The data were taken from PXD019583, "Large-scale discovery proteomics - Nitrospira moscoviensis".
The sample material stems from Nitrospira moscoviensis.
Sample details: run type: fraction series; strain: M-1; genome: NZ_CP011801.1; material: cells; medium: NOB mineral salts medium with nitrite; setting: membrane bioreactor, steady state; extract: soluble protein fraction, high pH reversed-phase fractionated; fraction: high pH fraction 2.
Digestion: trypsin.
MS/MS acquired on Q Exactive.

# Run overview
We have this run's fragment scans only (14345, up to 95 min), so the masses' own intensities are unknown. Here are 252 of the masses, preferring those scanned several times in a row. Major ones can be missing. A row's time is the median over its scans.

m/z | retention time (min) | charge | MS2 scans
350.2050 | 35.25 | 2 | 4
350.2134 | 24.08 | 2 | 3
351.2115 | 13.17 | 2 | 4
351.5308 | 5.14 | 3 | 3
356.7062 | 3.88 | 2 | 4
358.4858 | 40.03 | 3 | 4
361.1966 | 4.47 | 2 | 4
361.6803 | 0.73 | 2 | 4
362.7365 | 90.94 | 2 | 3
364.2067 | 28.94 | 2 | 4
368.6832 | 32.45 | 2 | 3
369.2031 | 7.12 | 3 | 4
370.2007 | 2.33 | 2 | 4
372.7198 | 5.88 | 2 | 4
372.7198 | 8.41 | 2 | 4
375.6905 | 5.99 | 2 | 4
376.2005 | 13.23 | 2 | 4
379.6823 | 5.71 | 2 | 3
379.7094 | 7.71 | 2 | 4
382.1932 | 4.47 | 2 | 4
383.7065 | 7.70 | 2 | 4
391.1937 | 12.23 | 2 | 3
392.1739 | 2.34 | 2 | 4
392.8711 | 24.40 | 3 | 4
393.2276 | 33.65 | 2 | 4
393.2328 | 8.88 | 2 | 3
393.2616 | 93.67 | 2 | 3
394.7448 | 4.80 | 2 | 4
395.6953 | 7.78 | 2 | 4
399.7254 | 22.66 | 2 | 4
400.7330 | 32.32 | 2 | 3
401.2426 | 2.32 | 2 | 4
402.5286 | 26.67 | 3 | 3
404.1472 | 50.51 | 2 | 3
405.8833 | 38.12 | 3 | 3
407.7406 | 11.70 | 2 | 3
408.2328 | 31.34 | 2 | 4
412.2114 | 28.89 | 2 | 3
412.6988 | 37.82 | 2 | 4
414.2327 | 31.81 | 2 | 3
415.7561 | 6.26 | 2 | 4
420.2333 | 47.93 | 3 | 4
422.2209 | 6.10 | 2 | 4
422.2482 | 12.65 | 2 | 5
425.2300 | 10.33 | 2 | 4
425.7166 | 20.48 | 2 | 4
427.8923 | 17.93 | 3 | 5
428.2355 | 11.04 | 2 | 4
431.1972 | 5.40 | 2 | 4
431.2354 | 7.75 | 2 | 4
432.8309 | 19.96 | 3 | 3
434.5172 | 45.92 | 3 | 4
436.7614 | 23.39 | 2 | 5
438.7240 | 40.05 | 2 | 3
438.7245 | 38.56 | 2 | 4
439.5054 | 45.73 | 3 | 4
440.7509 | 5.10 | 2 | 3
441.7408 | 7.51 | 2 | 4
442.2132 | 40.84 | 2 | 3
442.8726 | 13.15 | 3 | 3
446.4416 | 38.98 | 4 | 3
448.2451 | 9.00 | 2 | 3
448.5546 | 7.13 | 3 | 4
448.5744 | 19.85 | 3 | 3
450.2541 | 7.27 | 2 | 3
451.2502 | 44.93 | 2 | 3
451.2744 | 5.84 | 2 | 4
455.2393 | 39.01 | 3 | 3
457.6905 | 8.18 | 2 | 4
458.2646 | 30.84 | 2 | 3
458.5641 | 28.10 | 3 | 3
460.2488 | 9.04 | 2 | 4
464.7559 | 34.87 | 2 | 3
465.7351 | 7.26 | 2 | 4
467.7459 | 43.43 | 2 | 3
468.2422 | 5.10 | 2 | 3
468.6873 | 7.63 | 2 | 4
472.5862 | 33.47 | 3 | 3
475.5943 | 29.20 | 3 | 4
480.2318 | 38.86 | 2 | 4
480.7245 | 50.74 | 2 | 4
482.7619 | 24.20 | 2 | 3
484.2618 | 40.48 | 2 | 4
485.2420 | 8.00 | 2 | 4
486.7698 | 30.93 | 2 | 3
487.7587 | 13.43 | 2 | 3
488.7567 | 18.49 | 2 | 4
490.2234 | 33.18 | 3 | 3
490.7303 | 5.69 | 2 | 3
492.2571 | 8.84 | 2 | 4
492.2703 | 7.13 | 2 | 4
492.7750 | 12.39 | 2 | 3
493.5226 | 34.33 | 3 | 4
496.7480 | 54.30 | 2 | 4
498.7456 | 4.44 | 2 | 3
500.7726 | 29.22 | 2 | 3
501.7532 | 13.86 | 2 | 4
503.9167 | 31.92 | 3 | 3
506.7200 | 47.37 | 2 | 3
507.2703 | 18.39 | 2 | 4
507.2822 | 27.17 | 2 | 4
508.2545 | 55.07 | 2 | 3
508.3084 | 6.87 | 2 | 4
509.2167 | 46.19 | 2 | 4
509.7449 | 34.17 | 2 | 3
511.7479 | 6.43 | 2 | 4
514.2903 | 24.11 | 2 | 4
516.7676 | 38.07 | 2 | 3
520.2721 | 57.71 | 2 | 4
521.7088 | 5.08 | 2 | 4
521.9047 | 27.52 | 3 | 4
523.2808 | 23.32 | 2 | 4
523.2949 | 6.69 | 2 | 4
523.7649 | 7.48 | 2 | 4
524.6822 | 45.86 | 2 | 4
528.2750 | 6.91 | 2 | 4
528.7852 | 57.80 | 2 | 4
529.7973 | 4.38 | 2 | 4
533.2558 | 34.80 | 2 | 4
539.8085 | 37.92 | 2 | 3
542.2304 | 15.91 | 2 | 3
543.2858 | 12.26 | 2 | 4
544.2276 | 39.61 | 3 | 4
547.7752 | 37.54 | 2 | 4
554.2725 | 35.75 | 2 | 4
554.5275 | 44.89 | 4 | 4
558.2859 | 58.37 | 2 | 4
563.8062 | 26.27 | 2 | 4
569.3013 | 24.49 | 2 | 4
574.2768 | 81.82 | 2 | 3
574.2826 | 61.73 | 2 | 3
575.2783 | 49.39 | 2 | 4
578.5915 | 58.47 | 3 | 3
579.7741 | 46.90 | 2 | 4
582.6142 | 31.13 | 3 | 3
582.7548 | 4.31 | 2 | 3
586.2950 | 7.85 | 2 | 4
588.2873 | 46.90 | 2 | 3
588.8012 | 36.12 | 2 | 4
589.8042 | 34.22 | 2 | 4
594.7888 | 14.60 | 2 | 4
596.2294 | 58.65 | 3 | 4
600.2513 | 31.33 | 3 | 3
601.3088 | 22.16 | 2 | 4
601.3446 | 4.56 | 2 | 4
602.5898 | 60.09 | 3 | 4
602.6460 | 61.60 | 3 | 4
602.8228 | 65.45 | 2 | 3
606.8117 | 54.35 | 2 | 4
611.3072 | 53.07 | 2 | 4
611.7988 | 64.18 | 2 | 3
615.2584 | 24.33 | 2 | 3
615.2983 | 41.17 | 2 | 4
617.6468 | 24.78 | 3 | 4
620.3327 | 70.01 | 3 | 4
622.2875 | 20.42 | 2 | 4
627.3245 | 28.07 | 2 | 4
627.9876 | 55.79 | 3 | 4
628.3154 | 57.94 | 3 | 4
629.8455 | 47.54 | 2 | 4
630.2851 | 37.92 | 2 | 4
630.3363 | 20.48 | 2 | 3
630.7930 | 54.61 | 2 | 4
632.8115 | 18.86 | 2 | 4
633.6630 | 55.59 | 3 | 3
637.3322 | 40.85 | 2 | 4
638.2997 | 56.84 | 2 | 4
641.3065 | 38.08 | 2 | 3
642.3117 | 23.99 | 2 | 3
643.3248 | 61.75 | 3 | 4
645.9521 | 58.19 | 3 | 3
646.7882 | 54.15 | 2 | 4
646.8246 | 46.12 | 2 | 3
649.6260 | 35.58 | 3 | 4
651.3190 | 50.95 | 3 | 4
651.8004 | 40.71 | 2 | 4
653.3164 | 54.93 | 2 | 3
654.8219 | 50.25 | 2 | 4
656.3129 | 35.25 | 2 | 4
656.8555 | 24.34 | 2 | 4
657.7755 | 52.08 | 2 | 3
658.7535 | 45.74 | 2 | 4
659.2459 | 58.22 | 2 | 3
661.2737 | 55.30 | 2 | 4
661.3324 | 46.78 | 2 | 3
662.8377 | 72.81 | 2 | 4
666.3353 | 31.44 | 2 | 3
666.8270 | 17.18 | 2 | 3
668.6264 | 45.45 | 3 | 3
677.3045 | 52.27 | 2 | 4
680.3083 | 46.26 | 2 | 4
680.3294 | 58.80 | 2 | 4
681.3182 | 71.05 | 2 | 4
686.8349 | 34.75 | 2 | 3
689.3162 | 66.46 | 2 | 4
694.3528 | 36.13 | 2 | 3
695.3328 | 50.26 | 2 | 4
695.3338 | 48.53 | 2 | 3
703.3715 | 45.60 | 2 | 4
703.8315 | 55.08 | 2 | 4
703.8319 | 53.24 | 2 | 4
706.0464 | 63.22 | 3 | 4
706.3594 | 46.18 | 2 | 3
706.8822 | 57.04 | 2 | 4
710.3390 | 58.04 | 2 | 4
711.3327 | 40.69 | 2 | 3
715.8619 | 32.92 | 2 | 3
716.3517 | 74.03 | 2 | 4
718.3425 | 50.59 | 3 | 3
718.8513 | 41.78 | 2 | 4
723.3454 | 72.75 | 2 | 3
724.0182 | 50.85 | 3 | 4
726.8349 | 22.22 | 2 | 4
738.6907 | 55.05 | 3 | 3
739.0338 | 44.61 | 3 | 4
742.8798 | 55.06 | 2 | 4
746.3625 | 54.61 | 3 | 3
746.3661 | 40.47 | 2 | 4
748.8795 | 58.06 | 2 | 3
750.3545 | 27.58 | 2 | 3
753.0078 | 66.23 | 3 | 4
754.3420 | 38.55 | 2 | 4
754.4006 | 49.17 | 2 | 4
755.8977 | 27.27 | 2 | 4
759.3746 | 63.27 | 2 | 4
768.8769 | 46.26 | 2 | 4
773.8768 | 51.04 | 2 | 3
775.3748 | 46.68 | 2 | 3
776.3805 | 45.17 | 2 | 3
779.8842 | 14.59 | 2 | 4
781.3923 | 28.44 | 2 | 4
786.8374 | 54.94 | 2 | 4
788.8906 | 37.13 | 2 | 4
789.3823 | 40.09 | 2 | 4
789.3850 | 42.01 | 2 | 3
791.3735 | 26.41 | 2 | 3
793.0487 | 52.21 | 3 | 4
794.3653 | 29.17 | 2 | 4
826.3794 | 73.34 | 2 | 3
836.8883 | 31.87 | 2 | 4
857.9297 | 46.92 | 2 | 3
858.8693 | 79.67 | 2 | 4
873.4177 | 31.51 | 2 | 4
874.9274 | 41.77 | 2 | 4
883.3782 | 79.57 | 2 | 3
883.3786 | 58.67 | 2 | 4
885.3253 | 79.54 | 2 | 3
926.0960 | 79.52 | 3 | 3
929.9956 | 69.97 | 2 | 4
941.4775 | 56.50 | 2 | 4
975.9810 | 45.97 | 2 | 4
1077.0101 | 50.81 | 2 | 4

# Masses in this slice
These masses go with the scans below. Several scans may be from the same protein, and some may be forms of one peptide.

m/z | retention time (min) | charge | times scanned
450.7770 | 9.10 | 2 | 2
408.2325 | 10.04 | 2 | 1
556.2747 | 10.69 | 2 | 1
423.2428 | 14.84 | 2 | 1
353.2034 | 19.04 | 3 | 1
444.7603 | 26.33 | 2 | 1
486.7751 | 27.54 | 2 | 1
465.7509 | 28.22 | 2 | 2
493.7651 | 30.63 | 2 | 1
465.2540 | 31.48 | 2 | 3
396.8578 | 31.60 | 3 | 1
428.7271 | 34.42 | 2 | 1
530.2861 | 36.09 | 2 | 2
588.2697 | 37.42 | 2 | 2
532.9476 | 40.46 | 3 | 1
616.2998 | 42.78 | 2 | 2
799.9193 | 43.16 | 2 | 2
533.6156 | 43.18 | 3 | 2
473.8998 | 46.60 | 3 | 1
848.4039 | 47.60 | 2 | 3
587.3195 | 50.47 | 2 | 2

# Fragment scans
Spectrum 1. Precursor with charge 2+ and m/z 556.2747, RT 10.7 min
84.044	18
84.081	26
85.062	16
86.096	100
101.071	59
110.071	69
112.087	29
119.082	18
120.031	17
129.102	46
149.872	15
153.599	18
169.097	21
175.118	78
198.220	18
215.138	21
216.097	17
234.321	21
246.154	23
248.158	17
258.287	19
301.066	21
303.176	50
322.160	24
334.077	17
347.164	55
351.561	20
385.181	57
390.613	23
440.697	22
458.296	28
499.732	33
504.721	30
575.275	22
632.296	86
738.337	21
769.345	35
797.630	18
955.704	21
Annotated peaks: 175.12 -> y1, 347.16 -> y3, 575.28 -> y5, 632.30 -> y6, 385.18 -> y7^2, 499.73 -> y9^2, 215.14 -> b2, 440.70 -> y8-NH3^2, 84.04 -> Imm-Q-NH3, 86.10 -> Imm-L/I, 101.07 -> Imm-Q, 110.07 -> Imm-H, 112.09 -> Imm-R-NH3
Plausible peptides:
* ITQHGLDGDR (99%)
Source protein: MOSC domain-containing protein (NITMOv2_1080, A0A0K2G966)

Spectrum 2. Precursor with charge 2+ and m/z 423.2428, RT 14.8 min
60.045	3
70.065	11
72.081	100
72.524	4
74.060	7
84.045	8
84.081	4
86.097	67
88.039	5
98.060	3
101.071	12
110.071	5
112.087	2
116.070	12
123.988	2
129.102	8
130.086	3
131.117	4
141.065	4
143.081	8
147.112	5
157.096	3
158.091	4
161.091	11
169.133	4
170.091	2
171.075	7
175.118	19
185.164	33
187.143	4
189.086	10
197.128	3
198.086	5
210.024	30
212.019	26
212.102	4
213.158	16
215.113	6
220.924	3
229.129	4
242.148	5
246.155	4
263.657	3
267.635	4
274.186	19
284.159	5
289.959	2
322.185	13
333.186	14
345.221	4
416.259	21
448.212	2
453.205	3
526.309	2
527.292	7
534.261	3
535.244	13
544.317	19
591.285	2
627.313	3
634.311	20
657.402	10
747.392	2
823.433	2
Annotated peaks: 175.12 -> y1, 246.16 -> y2, 345.22 -> y3, 416.26 -> y4, 544.32 -> y5, 657.40 -> y6, 189.09 -> b2, 158.09 -> y1-NH3, 229.13 -> y2-NH3, 527.29 -> y5-NH3, 171.08 -> b2-H2O, 284.16 -> b3-H2O, 60.05 -> a1, 161.09 -> a2, 242.15 -> internal LQ, 72.08 -> Imm-V, 74.06 -> Imm-T, 84.05 -> Imm-Q-NH3, 86.10 -> Imm-L/I, 101.07 -> Imm-Q, 112.09 -> Imm-R-NH3
Plausible peptides:
* STLQAVAR (99%)
Source protein: histidine kinase (NITMOv2_0714, A0A0K2G890)

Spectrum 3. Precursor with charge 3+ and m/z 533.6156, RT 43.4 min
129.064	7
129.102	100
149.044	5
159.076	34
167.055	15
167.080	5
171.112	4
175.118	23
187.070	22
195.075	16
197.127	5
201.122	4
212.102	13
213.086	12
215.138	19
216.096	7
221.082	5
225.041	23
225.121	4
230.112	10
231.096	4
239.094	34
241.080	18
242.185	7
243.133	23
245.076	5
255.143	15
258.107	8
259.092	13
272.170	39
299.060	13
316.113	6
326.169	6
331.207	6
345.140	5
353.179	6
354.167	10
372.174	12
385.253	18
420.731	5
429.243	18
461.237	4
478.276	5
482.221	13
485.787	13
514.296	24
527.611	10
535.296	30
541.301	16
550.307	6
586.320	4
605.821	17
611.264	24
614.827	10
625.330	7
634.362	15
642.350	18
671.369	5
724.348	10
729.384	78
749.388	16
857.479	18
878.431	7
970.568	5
Annotated peaks: 175.12 -> y1, 272.17 -> y2, 385.25 -> y3, 514.30 -> y4, 642.35 -> y5, 729.38 -> y6, 857.48 -> y7, 429.24 -> y7^2, 970.57 -> y8, 485.79 -> y8^2, 550.31 -> y9^2, 614.83 -> y10^2, 671.37 -> y11^2, 258.11 -> b2, 255.14 -> y2-NH3, 625.33 -> y5-NH3, 420.73 -> y7-NH3^2, 541.30 -> y9-H2O^2, 605.82 -> y10-H2O^2, 241.08 -> b2-NH3, 353.18 -> b3-H2O, 354.17 -> b3-NH3, 482.22 -> b4-H2O, 611.26 -> b5-H2O, 724.35 -> b6-H2O, 230.11 -> a2, 527.61 -> p-H2O^3, 215.14 -> internal EL-CO, 216.10 -> internal SQ, 225.12 -> internal EL-H2O, 231.10 -> internal EE-CO, 242.19 -> internal LK, 243.13 -> internal EL, 259.09 -> internal EE, 345.14 -> internal SQE, 372.17 -> internal ELE
Plausible peptides:
* QELEELKSQEIPR (99%)
Source protein: Putative Tol-Pal system protein YbgF (Modular protein) (NITMOv2_3694, A0A0K2GGL8)

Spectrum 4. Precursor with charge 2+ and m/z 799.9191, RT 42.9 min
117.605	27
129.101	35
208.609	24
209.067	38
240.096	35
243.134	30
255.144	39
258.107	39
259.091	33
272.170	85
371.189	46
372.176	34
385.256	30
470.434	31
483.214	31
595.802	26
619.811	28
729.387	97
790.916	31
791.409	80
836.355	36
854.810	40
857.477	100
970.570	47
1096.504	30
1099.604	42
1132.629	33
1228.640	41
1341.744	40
Same neutral mass as scan 3, at another charge and at about the same time. Shared peaks include that scan's b2, y2, y3, y6, y7 and y8.
Annotated peaks: 272.17 -> y2, 385.26 -> y3, 729.39 -> y6, 857.48 -> y7, 970.57 -> y8, 1099.60 -> y9, 1228.64 -> y10, 1341.74 -> y11, 258.11 -> b2, 371.19 -> b3, 255.14 -> y2-NH3, 240.10 -> b2-H2O, 483.21 -> b4-NH3, 790.92 -> p-H2O^2, 791.41 -> p-NH3^2, 243.13 -> internal EL, 259.09 -> internal EE, 372.18 -> internal ELE
Plausible peptides:
* QELEELKSQEIPR (99%)
Source protein: Putative Tol-Pal system protein YbgF (Modular protein) (NITMOv2_3694, A0A0K2GGL8)

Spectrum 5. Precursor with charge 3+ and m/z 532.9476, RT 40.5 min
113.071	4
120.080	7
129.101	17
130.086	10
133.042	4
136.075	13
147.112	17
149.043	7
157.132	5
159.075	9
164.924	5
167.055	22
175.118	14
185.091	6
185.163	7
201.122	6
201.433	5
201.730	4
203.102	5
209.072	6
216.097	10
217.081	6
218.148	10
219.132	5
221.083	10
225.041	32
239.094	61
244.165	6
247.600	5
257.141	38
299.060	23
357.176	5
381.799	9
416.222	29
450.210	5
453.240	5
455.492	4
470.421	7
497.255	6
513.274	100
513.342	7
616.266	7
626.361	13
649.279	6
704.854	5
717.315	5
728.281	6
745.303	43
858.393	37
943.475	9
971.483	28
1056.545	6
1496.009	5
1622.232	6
Annotated peaks: 175.12 -> y1, 416.22 -> y4, 513.27 -> y5, 257.14 -> y5^2, 626.36 -> y6, 216.10 -> b2, 616.27 -> b5, 745.30 -> b6, 858.39 -> b7, 971.48 -> b8, 728.28 -> b6-NH3, 717.32 -> a6, 943.48 -> a8, 185.09 -> internal PS
Plausible peptides:
* TNREDEILLPPSGR (99%)
Source protein: histidine kinase (NITMOv2_0714, A0A0K2G890)

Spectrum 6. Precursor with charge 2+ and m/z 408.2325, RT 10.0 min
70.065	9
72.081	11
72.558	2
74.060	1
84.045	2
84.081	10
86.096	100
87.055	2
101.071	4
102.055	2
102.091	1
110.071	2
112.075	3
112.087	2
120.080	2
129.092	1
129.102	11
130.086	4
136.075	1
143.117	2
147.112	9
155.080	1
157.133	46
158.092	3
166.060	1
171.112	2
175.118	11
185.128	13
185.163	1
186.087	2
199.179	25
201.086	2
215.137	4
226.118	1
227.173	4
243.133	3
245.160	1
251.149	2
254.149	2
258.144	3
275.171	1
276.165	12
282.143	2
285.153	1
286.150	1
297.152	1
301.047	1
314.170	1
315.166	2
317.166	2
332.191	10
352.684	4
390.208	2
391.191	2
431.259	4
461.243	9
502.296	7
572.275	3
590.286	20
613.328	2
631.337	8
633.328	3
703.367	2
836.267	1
Annotated peaks: 147.11 -> y1, 275.17 -> y2, 332.19 -> y3, 431.26 -> y4, 502.30 -> y5, 631.34 -> y6, 185.13 -> b2, 314.17 -> b3, 129.10 -> y1-H2O, 130.09 -> y1-NH3, 258.14 -> y2-NH3, 315.17 -> y3-NH3, 613.33 -> y6-H2O, 157.13 -> a2, 143.12 -> internal AV-CO, 158.09 -> internal GQ-CO, 171.11 -> internal AV, 186.09 -> internal GQ, 201.09 -> internal EA, 215.14 -> internal LE-CO, 243.13 -> internal LE, 285.15 -> internal VGQ, 72.08 -> Imm-V, 84.05 -> Imm-E-H2O, 84.08 -> Imm-K-NH3, 86.10 -> Imm-L/I, 101.07 -> Imm-Q, 102.06 -> Imm-E
Plausible peptides:
* ALEAVGQK (99%)
Source protein: Putative Tol-Pal system protein YbgF (Modular protein) (NITMOv2_3694, A0A0K2GGL8)
Likely co-fragmented peptide: LIEASQR [z=2] - 175.12 -> y1, 227.17 -> b2, 390.21 -> y3, 461.24 -> y4, 590.29 -> y5, 703.37 -> y6

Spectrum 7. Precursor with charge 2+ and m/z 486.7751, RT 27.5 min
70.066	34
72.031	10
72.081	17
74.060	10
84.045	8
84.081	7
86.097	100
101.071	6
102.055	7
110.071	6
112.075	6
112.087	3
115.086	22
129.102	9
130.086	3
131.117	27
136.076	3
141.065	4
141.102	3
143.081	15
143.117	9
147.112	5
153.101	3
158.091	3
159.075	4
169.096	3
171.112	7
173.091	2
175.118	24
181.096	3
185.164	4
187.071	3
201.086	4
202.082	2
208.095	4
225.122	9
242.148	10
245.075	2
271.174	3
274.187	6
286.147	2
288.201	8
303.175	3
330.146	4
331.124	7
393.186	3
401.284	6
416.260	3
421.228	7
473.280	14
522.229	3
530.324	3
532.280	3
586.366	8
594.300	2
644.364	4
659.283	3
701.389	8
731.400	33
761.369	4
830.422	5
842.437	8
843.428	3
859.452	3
Annotated peaks: 175.12 -> y1, 288.20 -> y2, 401.28 -> y3, 530.32 -> y4, 644.36 -> y5, 731.40 -> y6, 859.45 -> y7, 242.15 -> b2, 158.09 -> y1-NH3, 271.17 -> y2-NH3, 842.44 -> y7-NH3, 421.23 -> y7-H2O^2, 225.12 -> b2-NH3, 331.12 -> internal SNE, 84.05 -> Imm-E-H2O, 86.10 -> Imm-L/I, 101.07 -> Imm-Q, 102.06 -> Imm-E, 112.09 -> Imm-R-NH3
Plausible peptides:
* LQSNEILR (99%)
Source protein: Lipoprotein (NITMOv2_0832, A0A0K2G9J0)
Likely co-fragmented peptide: AAEDLGLQR [z=2] - 143.08 -> b2, 303.18 -> y2, 416.26 -> y3, 473.28 -> y4, 586.37 -> y5, 701.39 -> y6

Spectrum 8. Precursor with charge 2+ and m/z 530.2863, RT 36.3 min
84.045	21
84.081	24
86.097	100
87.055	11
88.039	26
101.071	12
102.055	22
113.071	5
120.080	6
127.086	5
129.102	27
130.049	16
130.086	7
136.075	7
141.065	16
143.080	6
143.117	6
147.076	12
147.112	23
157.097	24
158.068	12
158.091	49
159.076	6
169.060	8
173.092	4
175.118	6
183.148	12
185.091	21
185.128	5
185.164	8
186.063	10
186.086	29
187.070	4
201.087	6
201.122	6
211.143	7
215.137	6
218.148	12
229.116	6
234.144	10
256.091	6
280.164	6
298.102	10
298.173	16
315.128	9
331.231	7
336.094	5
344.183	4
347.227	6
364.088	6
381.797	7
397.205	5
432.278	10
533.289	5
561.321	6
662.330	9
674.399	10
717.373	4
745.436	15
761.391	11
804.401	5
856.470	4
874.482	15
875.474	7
Annotated peaks: 147.11 -> y1, 218.15 -> y2, 331.23 -> y3, 432.28 -> y4, 561.32 -> y5, 674.40 -> y6, 745.44 -> y7, 874.48 -> y8, 186.09 -> b2, 315.13 -> b3, 129.10 -> y1-H2O, 130.09 -> y1-NH3, 201.12 -> y2-NH3, 856.47 -> y8-H2O, 169.06 -> b2-NH3, 298.10 -> b3-NH3, 87.06 -> a1, 158.09 -> a2, 173.09 -> internal AE-CO, 185.13 -> internal AL, 201.09 -> internal AE, 215.14 -> internal TL, 84.05 -> Imm-E-H2O, 84.08 -> Imm-K-NH3, 86.10 -> Imm-L/I, 102.06 -> Imm-E
Plausible peptides:
* NAEALETLAK (99%)
Source protein: P-type copper-exporting ATPase (actP, A0A0K2GE73)

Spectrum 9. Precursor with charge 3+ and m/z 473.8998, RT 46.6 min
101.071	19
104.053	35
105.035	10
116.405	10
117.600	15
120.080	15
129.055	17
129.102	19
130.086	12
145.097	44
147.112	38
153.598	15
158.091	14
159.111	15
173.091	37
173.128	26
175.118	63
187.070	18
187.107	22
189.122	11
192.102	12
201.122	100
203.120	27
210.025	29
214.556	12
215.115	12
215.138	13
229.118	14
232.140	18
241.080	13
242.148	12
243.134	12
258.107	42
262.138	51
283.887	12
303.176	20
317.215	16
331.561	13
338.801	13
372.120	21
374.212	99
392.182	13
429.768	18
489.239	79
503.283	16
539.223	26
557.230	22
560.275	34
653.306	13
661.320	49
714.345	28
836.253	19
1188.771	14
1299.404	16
Annotated peaks: 175.12 -> y1, 232.14 -> y2, 303.18 -> y3, 374.21 -> y4, 489.24 -> y5, 560.28 -> y6, 661.32 -> y7, 258.11 -> b2, 158.09 -> y1-NH3, 215.12 -> y2-NH3, 714.35 -> y8-H2O, 241.08 -> b2-NH3, 372.12 -> b3-NH3, 557.23 -> b5-H2O, 101.07 -> a1, 145.10 -> internal AT-CO, 159.11 -> internal VS-CO, 173.09 -> internal AT, 173.13 -> internal SI-CO, 187.07 -> internal AD, 187.11 -> internal VS, 201.12 -> internal SI, 104.05 -> Imm-M
Plausible peptides:
* QEMVSIATADAAGR (99%)
Source protein: Pyridoxamine 5'-phosphate oxidase N-terminal domain-containing protein (NITMOv2_1496, A0A0K2GBG9)

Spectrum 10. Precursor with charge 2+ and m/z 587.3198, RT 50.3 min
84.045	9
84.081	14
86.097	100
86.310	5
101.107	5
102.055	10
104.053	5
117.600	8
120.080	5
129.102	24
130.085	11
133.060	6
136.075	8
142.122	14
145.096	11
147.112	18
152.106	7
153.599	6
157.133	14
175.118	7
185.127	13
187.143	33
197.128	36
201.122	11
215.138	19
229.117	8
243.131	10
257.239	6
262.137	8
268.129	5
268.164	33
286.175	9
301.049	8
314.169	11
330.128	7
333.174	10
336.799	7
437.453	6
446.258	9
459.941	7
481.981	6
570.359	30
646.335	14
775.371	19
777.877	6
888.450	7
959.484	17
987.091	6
Annotated peaks: 147.11 -> y1, 262.14 -> y2, 333.17 -> y3, 446.26 -> y4, 646.34 -> y6, 775.37 -> y7, 215.14 -> b2, 286.18 -> b3, 129.10 -> y1-H2O, 130.09 -> y1-NH3, 197.13 -> b2-H2O, 268.16 -> b3-H2O, 187.14 -> a2, 157.13 -> internal AL-CO, 185.13 -> internal AL, 243.13 -> internal LE, 314.17 -> internal ALE, 330.13 -> internal EAE, 84.05 -> Imm-E-H2O, 84.08 -> Imm-K-NH3, 86.10 -> Imm-L/I, 101.11 -> Imm-K, 102.06 -> Imm-E
Plausible peptides:
* LTALEAELADK (99%)
Source protein: Chaperone protein ClpB (clpB, A0A0K2GCG7)

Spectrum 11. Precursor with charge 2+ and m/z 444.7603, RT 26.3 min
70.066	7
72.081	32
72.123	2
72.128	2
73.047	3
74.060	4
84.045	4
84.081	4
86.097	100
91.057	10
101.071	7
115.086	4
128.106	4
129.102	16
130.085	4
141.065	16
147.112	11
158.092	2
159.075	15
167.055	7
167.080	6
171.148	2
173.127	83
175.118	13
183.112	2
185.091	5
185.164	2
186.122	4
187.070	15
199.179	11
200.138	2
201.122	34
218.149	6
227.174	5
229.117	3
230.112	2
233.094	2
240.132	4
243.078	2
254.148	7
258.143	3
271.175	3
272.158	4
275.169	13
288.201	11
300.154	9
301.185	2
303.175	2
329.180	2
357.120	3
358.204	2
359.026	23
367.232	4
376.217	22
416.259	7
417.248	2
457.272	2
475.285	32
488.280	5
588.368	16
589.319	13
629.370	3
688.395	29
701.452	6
Annotated peaks: 147.11 -> y1, 218.15 -> y2, 275.17 -> y3, 376.22 -> y4, 475.29 -> y5, 588.37 -> y6, 701.45 -> y7, 187.07 -> b2, 300.15 -> b3, 129.10 -> y1-H2O, 130.09 -> y1-NH3, 200.14 -> y2-H2O, 201.12 -> y2-NH3, 258.14 -> y3-NH3, 358.20 -> y4-H2O, 457.27 -> y5-H2O, 159.08 -> a2, 272.16 -> a3, 199.18 -> internal LI-CO, 227.17 -> internal LI, 229.12 -> internal DL, 230.11 -> internal TGA, 329.18 -> internal VTGA, 72.08 -> Imm-V, 74.06 -> Imm-T, 84.08 -> Imm-K-NH3, 86.10 -> Imm-L/I
Plausible peptides:
* ADLIVTGAK as its M+1 isotope (90%)
Source protein: Putative Universal stress protein UspA (NITMOv2_3819, A0A0K2GH77)

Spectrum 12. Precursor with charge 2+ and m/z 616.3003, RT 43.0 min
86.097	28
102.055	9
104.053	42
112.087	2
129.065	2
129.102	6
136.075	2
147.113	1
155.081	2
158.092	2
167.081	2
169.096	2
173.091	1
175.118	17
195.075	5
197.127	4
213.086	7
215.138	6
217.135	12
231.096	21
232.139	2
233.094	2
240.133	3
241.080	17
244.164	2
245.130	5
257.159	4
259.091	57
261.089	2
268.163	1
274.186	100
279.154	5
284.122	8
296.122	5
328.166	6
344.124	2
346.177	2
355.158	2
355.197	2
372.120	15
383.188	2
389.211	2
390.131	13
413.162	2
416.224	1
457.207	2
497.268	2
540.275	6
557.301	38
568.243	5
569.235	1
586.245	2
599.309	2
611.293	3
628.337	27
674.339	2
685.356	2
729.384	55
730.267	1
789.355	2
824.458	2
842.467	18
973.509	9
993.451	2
Annotated peaks: 175.12 -> y1, 274.19 -> y2, 389.21 -> y3, 557.30 -> y5, 279.15 -> y5^2, 628.34 -> y6, 729.38 -> y7, 842.47 -> y8, 973.51 -> y9, 259.09 -> b2, 390.13 -> b3, 158.09 -> y1-NH3, 257.16 -> y2-NH3, 540.28 -> y5-NH3, 824.46 -> y8-H2O, 241.08 -> b2-H2O, 372.12 -> b3-H2O, 586.25 -> b5-H2O, 102.06 -> a1, 231.10 -> a2, 155.08 -> internal TA-H2O, 169.10 -> internal AP, 173.09 -> internal TA, 197.13 -> internal LT-H2O, 215.14 -> internal LT, 217.14 -> internal ML-CO, 233.09 -> internal EM-CO, 240.13 -> internal APA, 245.13 -> internal ML, 261.09 -> internal EM, 284.12 -> internal PAD, 328.17 -> internal MLT-H2O, 346.18 -> internal MLT, 355.16 -> internal APAD, 383.19 -> internal PADV, 86.10 -> Imm-L/I, 104.05 -> Imm-M, 112.09 -> Imm-R-NH3
Plausible peptides:
* EEMLTAPADVR (99%)
Source protein: DUF6754 domain-containing protein (NITMOv2_3300, A0A0K2GFG0)

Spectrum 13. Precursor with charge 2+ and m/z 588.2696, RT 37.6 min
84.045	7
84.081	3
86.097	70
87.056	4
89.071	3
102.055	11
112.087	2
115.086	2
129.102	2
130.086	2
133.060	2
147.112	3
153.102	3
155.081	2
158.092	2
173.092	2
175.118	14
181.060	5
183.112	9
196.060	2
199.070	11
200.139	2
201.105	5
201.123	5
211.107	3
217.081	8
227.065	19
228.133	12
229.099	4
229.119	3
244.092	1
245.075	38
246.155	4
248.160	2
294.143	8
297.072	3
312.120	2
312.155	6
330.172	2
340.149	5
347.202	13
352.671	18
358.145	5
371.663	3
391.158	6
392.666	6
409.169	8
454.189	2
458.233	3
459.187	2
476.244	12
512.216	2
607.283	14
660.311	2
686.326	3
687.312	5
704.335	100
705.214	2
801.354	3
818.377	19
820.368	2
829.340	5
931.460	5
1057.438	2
Annotated peaks: 175.12 -> y1, 246.16 -> y2, 347.20 -> y3, 476.24 -> y4, 607.28 -> y5, 704.34 -> y6, 352.67 -> y6^2, 818.38 -> y7, 931.46 -> y8, 245.08 -> b2, 829.34 -> b7, 158.09 -> y1-NH3, 330.17 -> y3-NH3, 458.23 -> y4-H2O, 686.33 -> y6-H2O, 687.31 -> y6-NH3, 801.35 -> y7-NH3, 227.07 -> b2-H2O, 340.15 -> b3-H2O, 454.19 -> b4-H2O, 102.06 -> a1, 217.08 -> a2, 155.08 -> internal TA-H2O, 173.09 -> internal TA, 200.14 -> internal LN-CO, 201.11 -> internal PM-CO, 201.12 -> internal DL-CO, 228.13 -> internal LN, 229.10 -> internal PM, 229.12 -> internal DL, 459.19 -> internal PMET, 84.05 -> Imm-E-H2O, 86.10 -> Imm-L/I, 87.06 -> Imm-N, 112.09 -> Imm-R-NH3
Plausible peptides:
* EDLNPMETAR (99%)
Source protein: Chromosomal partitioning protein ParB (parB, A0A0K2G720)

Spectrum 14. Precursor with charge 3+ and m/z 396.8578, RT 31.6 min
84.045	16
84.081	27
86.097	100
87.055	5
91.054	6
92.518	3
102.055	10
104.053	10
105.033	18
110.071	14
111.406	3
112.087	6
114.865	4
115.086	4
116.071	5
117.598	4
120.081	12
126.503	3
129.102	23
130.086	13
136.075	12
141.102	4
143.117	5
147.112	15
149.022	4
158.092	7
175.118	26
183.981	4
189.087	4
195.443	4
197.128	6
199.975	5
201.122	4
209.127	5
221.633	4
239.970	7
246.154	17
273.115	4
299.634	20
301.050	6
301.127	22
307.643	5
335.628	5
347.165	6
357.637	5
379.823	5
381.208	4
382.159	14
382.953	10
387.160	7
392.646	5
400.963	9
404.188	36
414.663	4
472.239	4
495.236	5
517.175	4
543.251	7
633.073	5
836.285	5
Annotated peaks: 175.12 -> y1, 347.17 -> y3, 404.19 -> y4, 301.13 -> b2, 543.25 -> b4, 158.09 -> y1-NH3, 273.12 -> y2-NH3, 387.16 -> y4-NH3, 84.05 -> Imm-E-H2O, 86.10 -> Imm-L/I, 102.06 -> Imm-E, 110.07 -> Imm-H, 112.09 -> Imm-R-NH3, 136.08 -> Imm-Y
Plausible peptides:
* YHLEEIGGDR (99%)
Source protein: Putative Heat shock protein Hsp20 (NITMOv2_0607, A0A0K2G7W0)

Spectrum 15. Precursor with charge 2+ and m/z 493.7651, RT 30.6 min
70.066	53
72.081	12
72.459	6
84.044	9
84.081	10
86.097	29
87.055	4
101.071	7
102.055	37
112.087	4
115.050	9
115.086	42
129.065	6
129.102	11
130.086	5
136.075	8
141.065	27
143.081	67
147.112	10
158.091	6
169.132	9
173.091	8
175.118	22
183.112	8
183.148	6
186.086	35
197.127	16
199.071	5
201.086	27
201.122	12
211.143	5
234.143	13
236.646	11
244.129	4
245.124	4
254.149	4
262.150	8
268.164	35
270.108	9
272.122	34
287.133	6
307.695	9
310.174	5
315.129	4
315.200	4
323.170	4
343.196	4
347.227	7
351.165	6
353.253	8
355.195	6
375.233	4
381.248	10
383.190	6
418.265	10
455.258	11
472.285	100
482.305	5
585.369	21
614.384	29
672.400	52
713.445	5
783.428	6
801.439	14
Annotated peaks: 175.12 -> y1, 262.15 -> y2, 375.23 -> y3, 472.29 -> y4, 585.37 -> y5, 672.40 -> y6, 801.44 -> y7, 115.05 -> b2, 186.09 -> b3, 315.13 -> b4, 245.12 -> y2-NH3, 455.26 -> y4-NH3, 783.43 -> y7-H2O, 87.06 -> a2, 158.09 -> a3, 287.13 -> a4, 70.07 -> Imm-P, 84.04 -> Imm-E-H2O, 86.10 -> Imm-L/I, 102.06 -> Imm-E, 112.09 -> Imm-R-NH3
Plausible peptides:
* GGAESLPLSR (99%)
Source protein: Peroxiredoxin family protein (NITMOv2_4518, A0A0K2GJU5)
Likely co-fragmented peptide: AAEVPVAISK [z=2] - 143.08 -> b2, 147.11 -> y1, 234.14 -> y2, 272.12 -> b3, 347.23 -> y3, 418.27 -> y4, 614.38 -> y6

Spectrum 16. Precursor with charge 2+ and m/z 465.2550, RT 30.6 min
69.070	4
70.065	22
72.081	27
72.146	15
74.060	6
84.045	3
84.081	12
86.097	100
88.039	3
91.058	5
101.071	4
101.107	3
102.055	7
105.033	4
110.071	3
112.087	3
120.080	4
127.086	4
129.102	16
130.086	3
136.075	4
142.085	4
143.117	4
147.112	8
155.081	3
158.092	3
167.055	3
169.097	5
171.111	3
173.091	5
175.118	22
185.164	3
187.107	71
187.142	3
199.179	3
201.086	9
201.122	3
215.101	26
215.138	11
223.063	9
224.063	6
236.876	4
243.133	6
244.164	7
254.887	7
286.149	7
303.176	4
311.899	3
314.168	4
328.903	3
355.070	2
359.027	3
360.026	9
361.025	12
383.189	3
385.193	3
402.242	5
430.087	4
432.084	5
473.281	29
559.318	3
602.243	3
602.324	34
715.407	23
Annotated peaks: 175.12 -> y1, 303.18 -> y2, 402.24 -> y3, 473.28 -> y4, 602.32 -> y5, 715.41 -> y6, 215.10 -> b2, 158.09 -> y1-NH3, 286.15 -> y2-NH3, 88.04 -> a1, 187.11 -> a2, 143.12 -> internal AV-CO, 171.11 -> internal AV, 173.09 -> internal EA-CO, 201.09 -> internal EA, 215.14 -> internal IE-CO, 243.13 -> internal IE, 314.17 -> internal IEA, 72.08 -> Imm-V, 84.05 -> Imm-E-H2O, 86.10 -> Imm-L/I, 101.07 -> Imm-Q, 102.06 -> Imm-E, 112.09 -> Imm-R-NH3
Plausible peptides:
* DVIEAVQR (99%)
Source protein: Putative Tol-Pal system protein YbgF (Modular protein) (NITMOv2_3694, A0A0K2GGL8)

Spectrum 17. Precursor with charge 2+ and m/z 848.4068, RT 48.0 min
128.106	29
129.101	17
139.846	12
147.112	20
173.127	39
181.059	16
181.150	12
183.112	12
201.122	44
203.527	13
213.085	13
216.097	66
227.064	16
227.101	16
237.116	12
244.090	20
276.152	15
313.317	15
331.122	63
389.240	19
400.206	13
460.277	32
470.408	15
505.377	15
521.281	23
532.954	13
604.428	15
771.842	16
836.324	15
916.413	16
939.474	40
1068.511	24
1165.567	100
Annotated peaks: 147.11 -> y1, 276.15 -> y2, 389.24 -> y3, 460.28 -> y4, 939.47 -> y8, 1068.51 -> y9, 1165.57 -> y10, 201.12 -> b2, 129.10 -> y1-H2O, 183.11 -> b2-H2O, 173.13 -> a2, 213.09 -> internal DP, 216.10 -> internal SQ, 227.10 -> internal PE, 244.09 -> internal QD, 331.12 -> internal SQD
Plausible peptides:
* VTSQDPESTYQALEK (99%)
Source protein: Chaperone protein ClpB (clpB, A0A0K2GCG7)

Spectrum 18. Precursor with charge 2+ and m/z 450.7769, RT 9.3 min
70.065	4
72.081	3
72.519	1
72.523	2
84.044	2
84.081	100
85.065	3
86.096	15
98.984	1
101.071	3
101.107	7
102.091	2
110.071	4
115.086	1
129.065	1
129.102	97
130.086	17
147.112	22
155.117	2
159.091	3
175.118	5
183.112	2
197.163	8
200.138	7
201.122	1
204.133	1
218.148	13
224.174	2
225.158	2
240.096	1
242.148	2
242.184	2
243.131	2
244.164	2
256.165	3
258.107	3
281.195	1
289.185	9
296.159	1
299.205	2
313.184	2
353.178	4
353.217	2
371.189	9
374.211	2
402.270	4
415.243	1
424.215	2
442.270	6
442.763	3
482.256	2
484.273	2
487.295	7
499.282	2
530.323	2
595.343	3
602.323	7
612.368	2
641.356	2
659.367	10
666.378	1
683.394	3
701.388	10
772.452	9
Annotated peaks: 147.11 -> y1, 218.15 -> y2, 289.19 -> y3, 402.27 -> y4, 530.32 -> y5, 659.37 -> y6, 772.45 -> y7, 242.18 -> b2, 499.28 -> b4, 612.37 -> b5, 129.10 -> y1-H2O, 130.09 -> y1-NH3, 200.14 -> y2-H2O, 201.12 -> y2-NH3, 641.36 -> y6-H2O, 224.17 -> b2-H2O, 225.16 -> b2-NH3, 353.22 -> b3-H2O, 482.26 -> b4-NH3, 595.34 -> b5-NH3, 666.38 -> b6-NH3, 101.11 -> a1, 256.17 -> internal LAA, 313.18 -> internal QLA, 353.18 -> internal LEQ-H2O, 371.19 -> internal LEQ, 484.27 -> internal LEQL, 84.04 -> Imm-E-H2O, 84.08 -> Imm-K-NH3, 86.10 -> Imm-L/I, 101.07 -> Imm-Q
Plausible peptides:
* KLEQLAAK (99%)
Source protein: Putative Tol-Pal system protein YbgF (Modular protein) (NITMOv2_3694, A0A0K2GGL8)

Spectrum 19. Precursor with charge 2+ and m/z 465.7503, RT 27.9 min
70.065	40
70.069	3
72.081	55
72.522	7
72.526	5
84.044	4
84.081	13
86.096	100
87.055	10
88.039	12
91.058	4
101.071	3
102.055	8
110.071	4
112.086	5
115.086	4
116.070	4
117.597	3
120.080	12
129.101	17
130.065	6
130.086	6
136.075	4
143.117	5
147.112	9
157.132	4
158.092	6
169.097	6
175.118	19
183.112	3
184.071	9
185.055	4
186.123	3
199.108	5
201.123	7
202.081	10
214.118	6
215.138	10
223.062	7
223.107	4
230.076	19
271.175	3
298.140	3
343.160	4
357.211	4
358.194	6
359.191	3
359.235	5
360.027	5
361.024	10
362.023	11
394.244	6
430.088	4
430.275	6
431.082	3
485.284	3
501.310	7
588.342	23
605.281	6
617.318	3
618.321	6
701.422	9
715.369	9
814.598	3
Annotated peaks: 175.12 -> y1, 359.24 -> y3, 430.28 -> y4, 501.31 -> y5, 588.34 -> y6, 701.42 -> y7, 230.08 -> b2, 343.16 -> b3, 158.09 -> y1-NH3, 271.18 -> y2-NH3, 87.06 -> a1, 202.08 -> a2, 214.12 -> internal AAA, 86.10 -> Imm-L/I, 88.04 -> Imm-D, 112.09 -> Imm-R-NH3
Plausible peptides:
* NDLSAAAIR (99%)
Source protein: histidine kinase (NITMOv2_2683, A0A0K2GDR0)

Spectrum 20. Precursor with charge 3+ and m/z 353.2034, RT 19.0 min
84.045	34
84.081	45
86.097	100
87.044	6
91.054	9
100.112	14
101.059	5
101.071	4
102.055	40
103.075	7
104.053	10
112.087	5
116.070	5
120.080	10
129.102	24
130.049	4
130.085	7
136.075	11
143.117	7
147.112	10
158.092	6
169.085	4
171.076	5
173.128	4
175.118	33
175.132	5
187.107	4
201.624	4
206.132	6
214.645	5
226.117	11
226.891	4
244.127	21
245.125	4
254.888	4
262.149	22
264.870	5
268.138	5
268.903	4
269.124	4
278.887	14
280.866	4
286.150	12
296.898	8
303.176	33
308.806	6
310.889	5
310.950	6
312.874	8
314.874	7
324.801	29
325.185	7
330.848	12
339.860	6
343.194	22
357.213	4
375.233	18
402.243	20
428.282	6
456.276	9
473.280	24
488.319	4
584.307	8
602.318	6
Relative to scan 16, this peptide measures about 128.09 Da heavier. The peaks in common include scan 16's y1, y2, y3, y4 and y5. Moved by the same mass: scan 16's b2 to 343.19 (b3 here).
Annotated peaks: 175.12 -> y1, 303.18 -> y2, 402.24 -> y3, 201.62 -> y3^2, 473.28 -> y4, 602.32 -> y5, 244.13 -> b2, 343.19 -> b3, 456.28 -> b4, 158.09 -> y1-NH3, 286.15 -> y2-NH3, 584.31 -> y5-H2O, 226.12 -> b2-H2O, 325.19 -> b3-H2O, 428.28 -> a4, 84.05 -> Imm-E-H2O, 84.08 -> Imm-K-NH3, 86.10 -> Imm-L/I, 101.07 -> Imm-Q, 102.06 -> Imm-E, 112.09 -> Imm-R-NH3
Plausible peptides:
* KDVIEAVQR (99%)
Source protein: Putative Tol-Pal system protein YbgF (Modular protein) (NITMOv2_3694, A0A0K2GGL8)

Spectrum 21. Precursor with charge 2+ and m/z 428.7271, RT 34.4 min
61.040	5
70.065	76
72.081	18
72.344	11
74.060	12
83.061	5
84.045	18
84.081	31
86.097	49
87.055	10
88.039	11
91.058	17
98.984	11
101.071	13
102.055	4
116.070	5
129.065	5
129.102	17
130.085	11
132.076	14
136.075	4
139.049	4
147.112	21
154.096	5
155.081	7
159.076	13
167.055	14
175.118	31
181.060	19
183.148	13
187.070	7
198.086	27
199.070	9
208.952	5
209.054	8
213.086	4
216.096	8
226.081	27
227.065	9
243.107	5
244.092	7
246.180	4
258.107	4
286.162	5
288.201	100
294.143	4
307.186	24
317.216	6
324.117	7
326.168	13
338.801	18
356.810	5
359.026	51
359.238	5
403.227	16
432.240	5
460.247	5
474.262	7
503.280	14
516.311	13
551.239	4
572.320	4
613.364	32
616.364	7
Annotated peaks: 175.12 -> y1, 288.20 -> y2, 403.23 -> y3, 516.31 -> y4, 613.36 -> y5, 307.19 -> y5^2, 244.09 -> b2, 226.08 -> b2-H2O, 227.07 -> b2-NH3, 324.12 -> b3-NH3, 551.24 -> b5-H2O, 101.07 -> a1, 216.10 -> a2, 213.09 -> internal DP, 326.17 -> internal DPL, 70.07 -> Imm-P, 84.05 -> Imm-Q-NH3, 86.10 -> Imm-L/I, 88.04 -> Imm-D
Plausible peptides:
* QDPLDIR (99%)
Source protein: histidine kinase (NITMOv2_0714, A0A0K2G890)

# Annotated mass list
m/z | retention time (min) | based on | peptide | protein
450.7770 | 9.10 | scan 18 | KLEQLAAK | Putative Tol-Pal system protein YbgF (Modular protein) (A0A0K2GGL8)
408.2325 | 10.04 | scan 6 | ALEAVGQK | Putative Tol-Pal system protein YbgF (Modular protein) (A0A0K2GGL8)
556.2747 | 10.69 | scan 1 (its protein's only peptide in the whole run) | ITQHGLDGDR | MOSC domain-containing protein (A0A0K2G966) (rests on one peptide)
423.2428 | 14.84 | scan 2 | STLQAVAR | histidine kinase (A0A0K2G890)
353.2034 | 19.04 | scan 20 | KDVIEAVQR | Putative Tol-Pal system protein YbgF (Modular protein) (A0A0K2GGL8)
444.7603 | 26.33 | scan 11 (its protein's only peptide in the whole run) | ADLIVTGAK as its M+1 isotope | Putative Universal stress protein UspA (A0A0K2GH77) (rests on one peptide)
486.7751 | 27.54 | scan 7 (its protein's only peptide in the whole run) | LQSNEILR | Lipoprotein (A0A0K2G9J0) (rests on one peptide)
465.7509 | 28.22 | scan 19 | NDLSAAAIR | histidine kinase (A0A0K2GDR0)
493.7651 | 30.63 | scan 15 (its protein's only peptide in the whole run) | GGAESLPLSR | Peroxiredoxin family protein (A0A0K2GJU5) (rests on one peptide)
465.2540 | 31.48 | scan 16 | DVIEAVQR | Putative Tol-Pal system protein YbgF (Modular protein) (A0A0K2GGL8)
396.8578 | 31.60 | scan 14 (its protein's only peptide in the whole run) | YHLEEIGGDR | Putative Heat shock protein Hsp20 (A0A0K2G7W0) (rests on one peptide)
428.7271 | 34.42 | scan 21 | QDPLDIR | histidine kinase (A0A0K2G890)
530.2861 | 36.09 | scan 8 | NAEALETLAK | actP
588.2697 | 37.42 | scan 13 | EDLNPMETAR | parB
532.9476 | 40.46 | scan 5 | TNREDEILLPPSGR | histidine kinase (A0A0K2G890)
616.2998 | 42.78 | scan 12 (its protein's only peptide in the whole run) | EEMLTAPADVR | DUF6754 domain-containing protein (A0A0K2GFG0) (rests on one peptide)
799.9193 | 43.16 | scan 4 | QELEELKSQEIPR | Putative Tol-Pal system protein YbgF (Modular protein) (A0A0K2GGL8)
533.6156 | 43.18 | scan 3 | QELEELKSQEIPR | Putative Tol-Pal system protein YbgF (Modular protein) (A0A0K2GGL8)
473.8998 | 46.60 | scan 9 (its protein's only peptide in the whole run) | QEMVSIATADAAGR | Pyridoxamine 5'-phosphate oxidase N-terminal domain-containing protein (A0A0K2GBG9) (rests on one peptide)
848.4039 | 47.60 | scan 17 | VTSQDPESTYQALEK | clpB
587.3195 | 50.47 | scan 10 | LTALEAELADK | clpB

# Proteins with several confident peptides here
- Scans 2, 5 and 21: 3 peptides of histidine kinase (NITMOv2_0714, A0A0K2G890). These scans cover residues 68-75, 322-335 and 443-449 of its 618 residues.
- Scans 3, 4, 6, 16, 18 and 20: 5 peptides of Putative Tol-Pal system protein YbgF (Modular protein) (NITMOv2_3694, A0A0K2GGL8). These scans cover residues 69-81, 116-123, 166-174 and 267-274 of its 529 residues.
- Scans 10 and 17: 2 peptides of Chaperone protein ClpB (clpB, A0A0K2GCG7). These scans cover residues 148-162 and 440-450 of its 865 residues.